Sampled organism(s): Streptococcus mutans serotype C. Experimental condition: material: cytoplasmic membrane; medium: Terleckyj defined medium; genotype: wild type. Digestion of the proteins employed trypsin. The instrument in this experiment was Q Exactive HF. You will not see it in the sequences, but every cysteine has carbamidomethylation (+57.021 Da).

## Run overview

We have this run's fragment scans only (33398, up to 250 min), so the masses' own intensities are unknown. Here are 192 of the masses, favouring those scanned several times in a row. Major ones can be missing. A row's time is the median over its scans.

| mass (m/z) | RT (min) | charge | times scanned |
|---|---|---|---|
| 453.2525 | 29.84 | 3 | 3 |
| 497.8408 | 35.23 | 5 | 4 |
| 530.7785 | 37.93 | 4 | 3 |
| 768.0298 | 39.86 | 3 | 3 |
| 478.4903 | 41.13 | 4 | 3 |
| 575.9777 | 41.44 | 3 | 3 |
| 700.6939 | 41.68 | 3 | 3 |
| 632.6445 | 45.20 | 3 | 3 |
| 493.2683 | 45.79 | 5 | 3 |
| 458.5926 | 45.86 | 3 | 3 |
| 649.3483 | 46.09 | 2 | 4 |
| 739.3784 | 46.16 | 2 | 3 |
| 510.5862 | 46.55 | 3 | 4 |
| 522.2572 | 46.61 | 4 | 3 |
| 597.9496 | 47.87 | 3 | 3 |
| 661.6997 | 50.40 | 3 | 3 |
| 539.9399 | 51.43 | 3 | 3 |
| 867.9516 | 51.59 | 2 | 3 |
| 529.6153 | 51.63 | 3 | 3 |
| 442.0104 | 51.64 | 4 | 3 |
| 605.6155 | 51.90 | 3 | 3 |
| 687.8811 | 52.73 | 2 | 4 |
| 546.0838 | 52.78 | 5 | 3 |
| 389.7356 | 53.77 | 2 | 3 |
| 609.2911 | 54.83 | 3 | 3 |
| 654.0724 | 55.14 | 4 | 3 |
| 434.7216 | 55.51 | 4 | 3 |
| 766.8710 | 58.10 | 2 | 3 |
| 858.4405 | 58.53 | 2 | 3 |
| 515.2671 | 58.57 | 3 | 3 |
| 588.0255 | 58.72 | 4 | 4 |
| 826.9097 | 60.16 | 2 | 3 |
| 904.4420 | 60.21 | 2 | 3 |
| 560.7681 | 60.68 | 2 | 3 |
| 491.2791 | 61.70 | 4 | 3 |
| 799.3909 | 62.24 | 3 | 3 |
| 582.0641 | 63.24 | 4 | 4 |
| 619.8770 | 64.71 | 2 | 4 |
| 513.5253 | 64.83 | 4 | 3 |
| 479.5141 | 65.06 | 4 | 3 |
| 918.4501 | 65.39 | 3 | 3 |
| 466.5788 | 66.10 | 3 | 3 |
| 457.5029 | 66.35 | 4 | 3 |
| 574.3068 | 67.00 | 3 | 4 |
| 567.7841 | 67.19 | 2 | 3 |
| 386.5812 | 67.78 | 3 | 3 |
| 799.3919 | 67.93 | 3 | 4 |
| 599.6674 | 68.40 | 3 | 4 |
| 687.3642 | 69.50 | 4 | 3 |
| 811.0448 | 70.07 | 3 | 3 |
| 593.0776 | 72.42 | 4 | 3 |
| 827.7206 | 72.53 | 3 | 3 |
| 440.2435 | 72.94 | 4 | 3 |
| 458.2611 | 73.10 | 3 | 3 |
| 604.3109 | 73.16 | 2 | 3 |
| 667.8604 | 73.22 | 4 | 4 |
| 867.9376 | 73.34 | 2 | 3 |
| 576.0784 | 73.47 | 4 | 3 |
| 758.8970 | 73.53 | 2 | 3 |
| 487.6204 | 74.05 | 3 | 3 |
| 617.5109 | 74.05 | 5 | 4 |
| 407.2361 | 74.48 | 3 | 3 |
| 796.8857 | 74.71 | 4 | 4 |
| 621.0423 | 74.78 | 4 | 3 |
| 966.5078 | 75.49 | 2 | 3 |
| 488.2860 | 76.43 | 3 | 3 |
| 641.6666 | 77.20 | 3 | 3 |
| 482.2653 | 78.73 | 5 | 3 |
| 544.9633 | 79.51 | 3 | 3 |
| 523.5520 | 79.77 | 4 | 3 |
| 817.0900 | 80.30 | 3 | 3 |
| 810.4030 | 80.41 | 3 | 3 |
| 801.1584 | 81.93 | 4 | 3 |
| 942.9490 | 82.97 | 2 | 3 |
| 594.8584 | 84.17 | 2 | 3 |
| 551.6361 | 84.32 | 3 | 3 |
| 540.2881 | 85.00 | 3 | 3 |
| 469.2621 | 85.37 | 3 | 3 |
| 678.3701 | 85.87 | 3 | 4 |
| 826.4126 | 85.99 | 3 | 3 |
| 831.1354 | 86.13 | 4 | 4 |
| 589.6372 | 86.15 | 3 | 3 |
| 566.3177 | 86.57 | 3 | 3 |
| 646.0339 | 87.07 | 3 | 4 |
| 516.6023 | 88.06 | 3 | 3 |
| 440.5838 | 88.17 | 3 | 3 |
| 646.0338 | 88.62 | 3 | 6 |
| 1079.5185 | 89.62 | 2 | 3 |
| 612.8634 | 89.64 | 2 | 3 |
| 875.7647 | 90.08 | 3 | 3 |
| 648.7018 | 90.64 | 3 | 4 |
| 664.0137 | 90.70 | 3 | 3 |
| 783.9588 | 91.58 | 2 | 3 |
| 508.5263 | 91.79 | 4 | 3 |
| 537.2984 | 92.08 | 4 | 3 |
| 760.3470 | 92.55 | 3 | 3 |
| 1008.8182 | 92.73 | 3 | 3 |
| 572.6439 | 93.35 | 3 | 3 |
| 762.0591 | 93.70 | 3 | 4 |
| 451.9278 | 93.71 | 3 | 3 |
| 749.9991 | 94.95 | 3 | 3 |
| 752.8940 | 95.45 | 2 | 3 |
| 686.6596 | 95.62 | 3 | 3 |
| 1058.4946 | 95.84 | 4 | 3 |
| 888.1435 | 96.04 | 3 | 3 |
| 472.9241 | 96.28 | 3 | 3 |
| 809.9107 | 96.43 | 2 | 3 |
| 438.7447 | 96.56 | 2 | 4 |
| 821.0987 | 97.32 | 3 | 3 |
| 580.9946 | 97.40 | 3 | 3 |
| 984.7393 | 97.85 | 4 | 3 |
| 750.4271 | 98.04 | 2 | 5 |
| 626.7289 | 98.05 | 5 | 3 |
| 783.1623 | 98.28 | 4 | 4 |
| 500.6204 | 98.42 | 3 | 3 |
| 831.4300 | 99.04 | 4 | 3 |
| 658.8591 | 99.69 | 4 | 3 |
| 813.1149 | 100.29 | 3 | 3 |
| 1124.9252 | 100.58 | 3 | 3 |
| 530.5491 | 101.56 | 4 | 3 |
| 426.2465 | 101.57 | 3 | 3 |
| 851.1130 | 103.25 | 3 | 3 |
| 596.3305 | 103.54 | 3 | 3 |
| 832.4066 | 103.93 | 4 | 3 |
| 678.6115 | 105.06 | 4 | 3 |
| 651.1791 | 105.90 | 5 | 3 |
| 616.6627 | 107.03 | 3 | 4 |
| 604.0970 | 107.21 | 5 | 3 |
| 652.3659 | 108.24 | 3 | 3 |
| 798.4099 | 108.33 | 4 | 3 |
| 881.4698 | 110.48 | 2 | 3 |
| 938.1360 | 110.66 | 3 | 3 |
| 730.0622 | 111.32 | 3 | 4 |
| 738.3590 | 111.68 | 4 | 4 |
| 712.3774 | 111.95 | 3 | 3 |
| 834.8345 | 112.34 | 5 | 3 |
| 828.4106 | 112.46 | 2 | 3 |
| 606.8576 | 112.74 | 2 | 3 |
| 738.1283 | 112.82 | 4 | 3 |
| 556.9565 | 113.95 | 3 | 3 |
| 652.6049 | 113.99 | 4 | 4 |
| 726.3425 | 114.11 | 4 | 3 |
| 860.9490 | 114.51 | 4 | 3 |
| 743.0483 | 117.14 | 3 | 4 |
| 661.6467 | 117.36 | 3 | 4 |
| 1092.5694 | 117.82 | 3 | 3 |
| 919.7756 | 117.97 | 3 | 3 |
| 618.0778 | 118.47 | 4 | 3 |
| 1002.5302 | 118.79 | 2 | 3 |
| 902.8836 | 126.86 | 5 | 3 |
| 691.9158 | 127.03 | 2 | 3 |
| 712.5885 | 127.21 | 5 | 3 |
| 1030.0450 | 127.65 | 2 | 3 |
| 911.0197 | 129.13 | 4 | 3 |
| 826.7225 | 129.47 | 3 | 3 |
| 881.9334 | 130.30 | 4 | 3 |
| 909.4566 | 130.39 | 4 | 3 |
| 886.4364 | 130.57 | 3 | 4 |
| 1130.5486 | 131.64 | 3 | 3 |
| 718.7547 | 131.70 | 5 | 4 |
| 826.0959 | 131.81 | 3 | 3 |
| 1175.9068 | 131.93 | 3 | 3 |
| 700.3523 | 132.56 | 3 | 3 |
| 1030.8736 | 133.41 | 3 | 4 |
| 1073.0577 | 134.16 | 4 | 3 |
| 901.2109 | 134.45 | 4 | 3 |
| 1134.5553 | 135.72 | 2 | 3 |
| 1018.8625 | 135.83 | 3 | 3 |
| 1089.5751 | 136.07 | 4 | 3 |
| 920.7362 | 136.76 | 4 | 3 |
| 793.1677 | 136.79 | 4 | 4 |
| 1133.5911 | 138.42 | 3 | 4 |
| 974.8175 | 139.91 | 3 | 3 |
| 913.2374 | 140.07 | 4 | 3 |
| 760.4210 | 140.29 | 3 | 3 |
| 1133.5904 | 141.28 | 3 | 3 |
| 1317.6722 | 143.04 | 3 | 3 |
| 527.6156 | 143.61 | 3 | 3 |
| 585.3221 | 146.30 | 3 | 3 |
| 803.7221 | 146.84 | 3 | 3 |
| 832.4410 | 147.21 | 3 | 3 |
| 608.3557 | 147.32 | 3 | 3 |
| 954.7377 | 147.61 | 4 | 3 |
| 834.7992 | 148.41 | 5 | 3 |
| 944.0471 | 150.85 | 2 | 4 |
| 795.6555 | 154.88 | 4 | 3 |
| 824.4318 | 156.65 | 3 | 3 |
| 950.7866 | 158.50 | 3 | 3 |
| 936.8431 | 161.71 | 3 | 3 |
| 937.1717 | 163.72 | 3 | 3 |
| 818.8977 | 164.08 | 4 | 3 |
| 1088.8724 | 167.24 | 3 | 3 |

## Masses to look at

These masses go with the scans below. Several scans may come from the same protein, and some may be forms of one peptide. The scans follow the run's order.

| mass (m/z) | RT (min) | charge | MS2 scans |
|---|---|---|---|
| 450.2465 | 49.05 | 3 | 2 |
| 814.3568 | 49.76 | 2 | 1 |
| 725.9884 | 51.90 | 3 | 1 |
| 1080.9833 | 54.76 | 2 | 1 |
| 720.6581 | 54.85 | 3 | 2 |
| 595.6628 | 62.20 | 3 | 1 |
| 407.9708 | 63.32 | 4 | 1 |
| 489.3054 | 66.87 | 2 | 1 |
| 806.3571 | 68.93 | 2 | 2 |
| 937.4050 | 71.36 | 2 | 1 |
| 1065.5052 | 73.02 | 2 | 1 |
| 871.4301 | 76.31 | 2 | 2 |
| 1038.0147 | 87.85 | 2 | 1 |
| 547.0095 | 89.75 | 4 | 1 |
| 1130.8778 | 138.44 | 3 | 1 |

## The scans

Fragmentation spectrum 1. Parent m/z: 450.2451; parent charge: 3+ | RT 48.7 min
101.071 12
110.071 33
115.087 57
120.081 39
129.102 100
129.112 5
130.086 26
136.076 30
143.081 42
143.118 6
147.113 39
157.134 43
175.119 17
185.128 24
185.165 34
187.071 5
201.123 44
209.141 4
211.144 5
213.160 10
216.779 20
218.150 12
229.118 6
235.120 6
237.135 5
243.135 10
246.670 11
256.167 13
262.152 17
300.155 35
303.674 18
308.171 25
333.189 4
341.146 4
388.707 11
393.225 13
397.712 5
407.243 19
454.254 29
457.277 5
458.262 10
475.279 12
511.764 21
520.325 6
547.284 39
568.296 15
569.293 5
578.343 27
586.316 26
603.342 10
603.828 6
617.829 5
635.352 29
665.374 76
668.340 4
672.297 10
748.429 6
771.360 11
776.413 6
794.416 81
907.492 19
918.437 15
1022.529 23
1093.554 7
Assignment: AALADIQ(deam)SGKFAR (near certain, 99%)
Marked peaks: y7 794.416; y6 665.374; a2 115.087; internal DI-CO 201.123; internal AL-CO 157.134; b2 143.081; F immonium 120.081; y10²⁺ 547.284; internal LAD 300.155; y8²⁺ 454.254; y5 578.343; internal AL 185.128; y9 1022.529; y9²⁺ 511.764; y8 907.492; y1 175.119; y3 393.225; b3 256.167; y7-H2O²⁺ 388.707; internal IQ(deam) 243.135; y10 1093.554; y11²⁺ 603.828; internal DI 229.118; y7-H2O 776.413; y7²⁺ 397.712; internal AD 187.071; R immonium 129.112; y6²⁺ 333.189

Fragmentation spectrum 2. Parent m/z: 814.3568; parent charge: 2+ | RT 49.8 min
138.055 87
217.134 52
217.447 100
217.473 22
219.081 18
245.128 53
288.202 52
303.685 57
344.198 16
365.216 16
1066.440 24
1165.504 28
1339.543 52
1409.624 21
Assignment: AM(ox)PFVNQNDDDAFK (very likely, 90%)
Marked peaks: y10 1165.504; y9 1066.440; y12 1409.624; b2 219.081; y3 365.216

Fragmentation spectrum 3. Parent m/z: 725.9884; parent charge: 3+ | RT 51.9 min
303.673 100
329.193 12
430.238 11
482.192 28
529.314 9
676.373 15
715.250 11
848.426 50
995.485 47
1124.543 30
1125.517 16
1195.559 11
Assignment: M(ox)RQSCSNTAEFGDFVTGPR (very likely, 90%)
Marked peaks: y8 848.426; y9 995.485; y10 1124.543; b8-H2O²⁺ 482.192; y6 676.373; y3 329.193; y4 430.238; y11 1195.559; y5 529.314

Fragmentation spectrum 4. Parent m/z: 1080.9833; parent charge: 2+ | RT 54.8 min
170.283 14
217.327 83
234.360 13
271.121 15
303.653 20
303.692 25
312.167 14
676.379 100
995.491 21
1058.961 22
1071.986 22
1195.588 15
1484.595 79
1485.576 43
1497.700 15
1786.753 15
Assignment: MRQSCSNTAEFGDFVTGPR with an M+1 precursor (toss-up, 60%)
Marked peaks: y6 676.379; b13 1484.595; y9 995.491; b2-NH3 271.121; y11 1195.588; y14 1497.700; y3-NH3 312.167

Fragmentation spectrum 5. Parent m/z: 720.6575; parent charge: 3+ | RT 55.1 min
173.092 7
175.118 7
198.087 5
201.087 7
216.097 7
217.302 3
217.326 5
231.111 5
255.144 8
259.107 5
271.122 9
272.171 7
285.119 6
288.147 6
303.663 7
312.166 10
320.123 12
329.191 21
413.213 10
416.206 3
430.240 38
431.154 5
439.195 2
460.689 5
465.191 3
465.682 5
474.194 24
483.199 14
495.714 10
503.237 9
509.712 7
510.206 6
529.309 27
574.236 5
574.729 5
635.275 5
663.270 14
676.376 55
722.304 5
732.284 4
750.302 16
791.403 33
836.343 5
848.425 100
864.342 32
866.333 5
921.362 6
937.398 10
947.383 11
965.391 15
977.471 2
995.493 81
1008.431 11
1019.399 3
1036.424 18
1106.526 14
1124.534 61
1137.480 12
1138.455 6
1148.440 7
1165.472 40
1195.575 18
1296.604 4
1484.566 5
Against scan 3, the neutral mass is about 15.99 Da lighter. The peaks in common include scan 3's y3, y4, y5, y6, y8, y9, y10 and y11.
Assignment: MRQSCSNTAEFGDFVTGPR (near certain, 99%)
Marked peaks: y8 848.425; y9 995.493; y10 1124.534; y6 676.376; b10 1165.472; y4 430.240; y7 791.403; b7 864.342; y5 529.309; b8-H2O²⁺ 474.194; y3 329.191; y11 1195.575; b9 1036.424; b6 750.302; b8 965.391; y10-H2O 1106.526; b8²⁺ 483.199; b5 663.270; a10 1137.480; internal FGD 320.123; a9 1008.431; b8-H2O 947.383; a8 937.398; y4-NH3 413.213; y3-NH3 312.166; b2-NH3 271.122; b4 503.237; y2-NH3 255.144; b9-H2O²⁺ 509.712; internal TA 173.092; internal QS 216.097; internal AE 201.087; y1 175.118; y2 272.171; b10-NH3 1148.440; b9-NH3²⁺ 510.206; b2 288.147; a7 836.343; a6 722.304; internal QS-H2O 198.087; a5 635.275; b10-NH3²⁺ 574.729; b10-H2O²⁺ 574.236; b6-H2O 732.284; b9-NH3 1019.399; b3 416.206; y9-H2O 977.471

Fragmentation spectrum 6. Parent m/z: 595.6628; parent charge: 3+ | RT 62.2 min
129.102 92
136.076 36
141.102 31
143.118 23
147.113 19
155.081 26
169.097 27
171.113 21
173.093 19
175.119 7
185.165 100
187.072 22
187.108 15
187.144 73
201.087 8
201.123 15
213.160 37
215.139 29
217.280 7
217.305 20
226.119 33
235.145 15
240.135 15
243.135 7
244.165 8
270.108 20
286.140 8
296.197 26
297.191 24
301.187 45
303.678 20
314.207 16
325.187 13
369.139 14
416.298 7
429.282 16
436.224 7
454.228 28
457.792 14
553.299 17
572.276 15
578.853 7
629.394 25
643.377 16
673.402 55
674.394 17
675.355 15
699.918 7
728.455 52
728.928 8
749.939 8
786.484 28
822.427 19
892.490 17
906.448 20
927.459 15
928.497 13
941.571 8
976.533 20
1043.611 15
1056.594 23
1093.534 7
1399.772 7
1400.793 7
Assignment: EAEGLEIEKIGAELRK (very likely, 90%)
Marked peaks: y1-H2O 129.102; y6 673.402; y7 786.484; y1 147.113; a2 173.093; y11²⁺ 643.377; y9 1043.611; b4-H2O 369.139; y8²⁺ 457.792; b2 201.087; y10²⁺ 578.853; y3 416.298; y12²⁺ 699.918
Probable second peptide in the scan: VITLPAGVEVTNKDNVVTVKGPK/4 at m/z 595.35, with b2 213.160; y2 244.165; y3 301.187; b3 314.207; y4 429.282; y6 629.394; y9 941.571

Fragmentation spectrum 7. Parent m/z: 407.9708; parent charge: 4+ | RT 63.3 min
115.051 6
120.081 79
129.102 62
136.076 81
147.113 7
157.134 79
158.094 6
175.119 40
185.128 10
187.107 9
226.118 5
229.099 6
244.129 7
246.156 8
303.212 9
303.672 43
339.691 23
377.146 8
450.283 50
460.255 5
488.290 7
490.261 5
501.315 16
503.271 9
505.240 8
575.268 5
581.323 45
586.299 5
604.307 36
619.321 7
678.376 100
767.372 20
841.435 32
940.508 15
Assignment: ALGGFDKVYPMFKR (near certain, 99%)
Marked peaks: y5 678.376; Y immonium 136.076; a2 157.134; F immonium 120.081; y3 450.283; y4 581.323; y1 175.119; y6 841.435; y5²⁺ 339.691; y7 940.508; b2 185.128; y2 303.212; internal GGFD 377.146; internal KVYP 488.290; internal DK 244.129; internal PM 229.099; y1-NH3 158.094; internal GG 115.051

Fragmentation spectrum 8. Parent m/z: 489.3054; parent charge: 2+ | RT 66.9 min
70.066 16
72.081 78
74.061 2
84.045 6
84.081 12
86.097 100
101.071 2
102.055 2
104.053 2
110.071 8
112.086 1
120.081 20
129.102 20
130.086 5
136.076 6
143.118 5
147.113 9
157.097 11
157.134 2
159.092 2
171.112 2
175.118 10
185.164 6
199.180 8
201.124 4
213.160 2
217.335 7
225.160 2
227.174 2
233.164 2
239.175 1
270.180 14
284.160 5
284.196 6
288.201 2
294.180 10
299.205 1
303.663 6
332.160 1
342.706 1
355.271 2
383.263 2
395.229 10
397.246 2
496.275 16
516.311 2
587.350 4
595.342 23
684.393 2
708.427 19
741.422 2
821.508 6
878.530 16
Assignment: VGLLVTTFK (near certain, 99%)
Marked peaks: L/I immonium 86.097; V immonium 72.081; y5 595.342; F immonium 120.081; a2 129.102; y6 708.427; y4 496.275; y8 878.530; b3 270.180; K-NH3 immonium 84.081; b2 157.097; y2 294.180; y3 395.229; y1 147.113; internal LL-CO 199.180; internal GLL 284.196; y7 821.508; internal LV-CO 185.164; internal GL-CO 143.118; y1-NH3 130.086; internal VT 201.124; a4 355.271; T immonium 74.061; internal GL 171.112; internal LL 227.174; b4 383.263; internal LV 213.160

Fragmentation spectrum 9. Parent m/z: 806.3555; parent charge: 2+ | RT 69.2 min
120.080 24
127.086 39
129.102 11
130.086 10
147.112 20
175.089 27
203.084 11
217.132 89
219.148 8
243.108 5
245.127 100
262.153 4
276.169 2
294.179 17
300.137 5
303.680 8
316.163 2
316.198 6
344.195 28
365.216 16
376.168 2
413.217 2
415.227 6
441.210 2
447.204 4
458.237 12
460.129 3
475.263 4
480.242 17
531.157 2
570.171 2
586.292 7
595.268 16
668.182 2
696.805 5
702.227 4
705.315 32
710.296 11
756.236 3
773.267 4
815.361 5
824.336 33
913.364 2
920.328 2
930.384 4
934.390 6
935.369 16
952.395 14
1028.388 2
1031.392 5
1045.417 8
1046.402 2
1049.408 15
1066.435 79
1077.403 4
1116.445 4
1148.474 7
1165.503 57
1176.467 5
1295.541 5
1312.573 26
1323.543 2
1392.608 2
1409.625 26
Relative to scan 2, this peptide measures about 16.00 Da lighter. Shared peaks include that scan's y3, y9, y10 and y12. Moved by the same mass: that scan's b2 to 203.084.
Assignment: AMPFVNQNDDDAFK (near certain, 99%)
Marked peaks: internal PF 245.127; internal PF-CO 217.132; y9 1066.435; y10 1165.503; y7 824.336; y12²⁺ 705.315; internal PFV 344.195; a2 175.089; y11 1312.573; y12 1409.625; F immonium 120.080; y1 147.112; y4 480.242; y2 294.179; y3 365.216; y5 595.268; y8-NH3 935.369; y9-NH3 1049.408; y8 952.395; internal PFVN 458.237; y6 710.296; b2 203.084; y1-H2O 129.102; y1-NH3 130.086; y10-NH3 1148.474; internal PFVNQ 586.292; y8-H2O 934.390; internal NQ 243.108; b3 300.137; y12-NH3²⁺ 696.805; y11-NH3 1295.541; b4 447.204; internal NDDD 460.129; internal MPF 376.168; y2-H2O 276.169; y12-NH3 1392.608

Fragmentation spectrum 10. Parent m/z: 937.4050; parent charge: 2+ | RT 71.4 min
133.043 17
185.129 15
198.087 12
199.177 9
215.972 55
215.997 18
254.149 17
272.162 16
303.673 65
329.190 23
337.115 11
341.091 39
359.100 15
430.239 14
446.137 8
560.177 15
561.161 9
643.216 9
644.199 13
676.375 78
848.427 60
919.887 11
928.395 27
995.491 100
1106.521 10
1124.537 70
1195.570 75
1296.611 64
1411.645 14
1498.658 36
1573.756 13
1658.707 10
Relative to scan 5, the neutral mass is about 286.16 Da lighter. Shared peaks include that scan's y3, y4, y6, y8, y9, y10 and y11.
Assignment: QSCSN(deam)TAEFGDFVTGPR (near certain, 99%)
Marked peaks: y9 995.491; y6 676.375; y11 1195.570; y10 1124.537; y12 1296.611; y8 848.427; parent-H2O²⁺ 928.395; y3 329.190; C(cam) immonium 133.043; b3-NH3 359.100; b5-H2O 560.177; y13 1411.645; y4 430.239; b2-H2O 198.087; y10-H2O 1106.521; y15 1658.707; b5-NH3 561.161; b4-NH3 446.137

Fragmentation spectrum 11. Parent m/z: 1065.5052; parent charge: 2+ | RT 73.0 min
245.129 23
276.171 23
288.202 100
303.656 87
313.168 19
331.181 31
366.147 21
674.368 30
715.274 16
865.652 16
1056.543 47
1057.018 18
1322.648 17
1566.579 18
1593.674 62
Assignment: KAMPFVNQNDDDAFKIYN (toss-up, 60%)
Marked peaks: b14 1593.674; b3 331.181; b6 674.368; b3-H2O 313.168

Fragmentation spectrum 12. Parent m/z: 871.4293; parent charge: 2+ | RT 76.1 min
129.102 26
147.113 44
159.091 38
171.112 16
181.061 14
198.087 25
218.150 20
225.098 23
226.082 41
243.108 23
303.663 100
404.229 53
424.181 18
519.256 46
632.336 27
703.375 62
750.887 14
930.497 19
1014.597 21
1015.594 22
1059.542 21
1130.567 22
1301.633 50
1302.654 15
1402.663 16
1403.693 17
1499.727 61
Assignment: QNPTGNAENIALDWAK (near certain, 99%)
Marked peaks: y6 703.375; y14 1499.727; y3 404.229; y12 1301.633; y4 519.256; y1 147.113; b2-NH3 226.082; W immonium 159.091; y5 632.336; y1-H2O 129.102; b2-H2O 225.098; b2 243.108; y10 1130.567; y9 1059.542; y2 218.150; y8 930.497; b4-NH3 424.181

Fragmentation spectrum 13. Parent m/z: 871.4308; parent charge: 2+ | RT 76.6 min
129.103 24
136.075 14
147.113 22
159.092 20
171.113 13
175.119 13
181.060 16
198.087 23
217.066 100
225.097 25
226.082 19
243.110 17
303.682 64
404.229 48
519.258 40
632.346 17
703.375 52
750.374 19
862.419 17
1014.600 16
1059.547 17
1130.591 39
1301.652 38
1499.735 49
The same precursor as scan 12. Shared peaks include scan 12's y3, y4, y5, y6, y9, y10, y12 and y14.
Assignment: QNPTGNAENIALDWAK (near certain, 99%)
Marked peaks: y6 703.375; y14 1499.735; y3 404.229; y4 519.258; y10 1130.591; y12 1301.652; b2-H2O 225.097; y1-H2O 129.103; y1 147.113; W immonium 159.092; b2-NH3 226.082; y14²⁺ 750.374; b2 243.110; y9 1059.547; y5 632.346; parent-H2O²⁺ 862.419

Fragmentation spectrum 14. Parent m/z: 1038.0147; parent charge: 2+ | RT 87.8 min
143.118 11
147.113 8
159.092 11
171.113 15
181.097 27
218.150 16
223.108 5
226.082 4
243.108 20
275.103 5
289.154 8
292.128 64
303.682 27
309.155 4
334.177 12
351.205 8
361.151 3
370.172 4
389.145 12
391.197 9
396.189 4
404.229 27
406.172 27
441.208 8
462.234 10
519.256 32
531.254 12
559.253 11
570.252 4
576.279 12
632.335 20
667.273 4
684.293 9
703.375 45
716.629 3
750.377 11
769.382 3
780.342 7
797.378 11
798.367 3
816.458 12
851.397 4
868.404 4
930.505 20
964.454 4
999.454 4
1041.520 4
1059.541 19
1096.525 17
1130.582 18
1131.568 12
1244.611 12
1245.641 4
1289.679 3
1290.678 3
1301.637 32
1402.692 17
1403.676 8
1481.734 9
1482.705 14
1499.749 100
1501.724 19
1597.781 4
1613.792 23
Relative to scan 13, this peptide measures about 333.17 Da heavier. Shared peaks include that scan's y4, y5, y6, y9, y10, y12, y14 and y14²⁺. Shifted by that mass: scan 13's b2 to 576.279 (b5 here).
Assignment: AVYQNPTGNAENIALDWAK (near certain, 99%)
Marked peaks: y14 1499.749; internal YQ 292.128; y6 703.375; y4 519.256; y12 1301.637; y3 404.229; internal YQN 406.172; y15 1613.792; y5 632.335; internal QN 243.108; y8 930.505; y9 1059.541; y10 1130.582; y13 1402.692; y2 218.150; b2 171.113; y14-NH3 1482.705; b3 334.177; y7 816.458; b5 576.279; a2 143.118; b5-NH3 559.253; y14²⁺ 750.377; W immonium 159.092; b4 462.234; internal VYQ 391.197; y14-H2O 1481.734; y1 147.113; internal QNPT 441.208; internal PTGNAE 570.252; b10-NH3 999.454; internal NPTG 370.172

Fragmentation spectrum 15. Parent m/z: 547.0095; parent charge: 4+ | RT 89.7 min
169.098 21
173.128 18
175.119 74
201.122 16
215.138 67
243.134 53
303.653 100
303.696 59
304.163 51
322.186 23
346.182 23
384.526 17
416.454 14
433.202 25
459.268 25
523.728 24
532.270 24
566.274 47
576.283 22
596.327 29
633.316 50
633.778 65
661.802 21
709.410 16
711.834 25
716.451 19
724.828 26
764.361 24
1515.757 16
Assignment: EIAVCQFFYAADHLSEER (very likely, 90%)
Marked peaks: y1 175.119; a2 215.138; b2 243.134; y2 304.163; y5 633.316; y3 433.202

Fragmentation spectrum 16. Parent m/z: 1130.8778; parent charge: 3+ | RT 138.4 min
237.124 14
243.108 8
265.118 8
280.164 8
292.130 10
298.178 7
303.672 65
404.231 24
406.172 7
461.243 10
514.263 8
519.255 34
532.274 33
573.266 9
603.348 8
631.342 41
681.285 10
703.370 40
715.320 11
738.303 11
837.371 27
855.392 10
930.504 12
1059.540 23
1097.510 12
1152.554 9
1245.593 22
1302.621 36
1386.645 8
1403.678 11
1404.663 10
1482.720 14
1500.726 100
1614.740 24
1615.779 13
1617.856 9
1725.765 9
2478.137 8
Against scan 14, the neutral mass is about 1315.60 Da heavier. The peaks in common include that scan's y3, y4, y6, y8 and y9.
Assignment: TYTEGFGVPSLYAVYQNPTGN(deam)AENIALDWAK (very likely, 85%)
Marked peaks: y14 1500.726; internal PSLYAV 631.342; y6 703.370; y12 1302.621; y4 519.255; internal PSLYA 532.274; b8-H2O 837.371; y3 404.231; y9 1059.540; y11 1245.593; a2 237.124; y14-H2O 1482.720; y8 930.504; y13 1403.678; b7-H2O 738.303; b8 855.392; internal YQ 292.130; b6-H2O 681.285; b11 1152.554; b2 265.118; b13 1386.645; internal QN 243.108; internal PSL-H2O 280.164; internal PSL 298.178; internal YQN 406.172

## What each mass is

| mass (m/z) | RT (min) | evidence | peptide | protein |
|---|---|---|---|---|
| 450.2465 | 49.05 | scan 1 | AALADIQ(deam)SGKFAR | ilvC |
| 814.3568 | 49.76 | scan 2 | AM(ox)PFVNQNDDDAFK | ilvC |
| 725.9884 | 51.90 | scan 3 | M(ox)RQSCSNTAEFGDFVTGPR | ilvC |
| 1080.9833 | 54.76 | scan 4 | MRQSCSNTAEFGDFVTGPR with an M+1 precursor (uncertain) | ilvC, if the peptide is right |
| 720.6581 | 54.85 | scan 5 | MRQSCSNTAEFGDFVTGPR | ilvC |
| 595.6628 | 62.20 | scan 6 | EAEGLEIEKIGAELRK | ilvC |
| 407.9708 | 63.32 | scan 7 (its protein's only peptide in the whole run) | ALGGFDKVYPMFKR | Serine hydrolase (A0AAX1JYJ1) (rests on one peptide) |
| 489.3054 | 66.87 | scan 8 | VGLLVTTFK | ilvC |
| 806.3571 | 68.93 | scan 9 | AMPFVNQNDDDAFK | ilvC |
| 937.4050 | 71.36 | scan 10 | QSCSN(deam)TAEFGDFVTGPR | ilvC |
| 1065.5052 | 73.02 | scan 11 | KAMPFVNQNDDDAFKIYN (uncertain) | ilvC, if the peptide is right |
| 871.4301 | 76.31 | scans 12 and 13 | QNPTGNAENIALDWAK | ilvC |
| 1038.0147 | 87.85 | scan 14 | AVYQNPTGNAENIALDWAK | ilvC |
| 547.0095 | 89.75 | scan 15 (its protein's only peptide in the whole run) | EIAVCQFFYAADHLSEER | Uridine phosphorylase (Q8DRT9) (rests on one peptide) |
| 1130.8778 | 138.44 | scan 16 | TYTEGFGVPSLYAVYQNPTGN(deam)AENIALDWAK | ilvC |

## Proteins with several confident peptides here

- Scans 1, 2, 3, 5, 6, 8, 9, 10, 12, 13, 14 and 16: 9 peptides of Ketol-acid reductoisomerase (NADP(+)) (ilvC, Q8DW43). These scans cover residues 140-170, 177-185, 247-265, 277-289 and 308-337 of its 340 residues. Scans 4 and 11 may belong here too.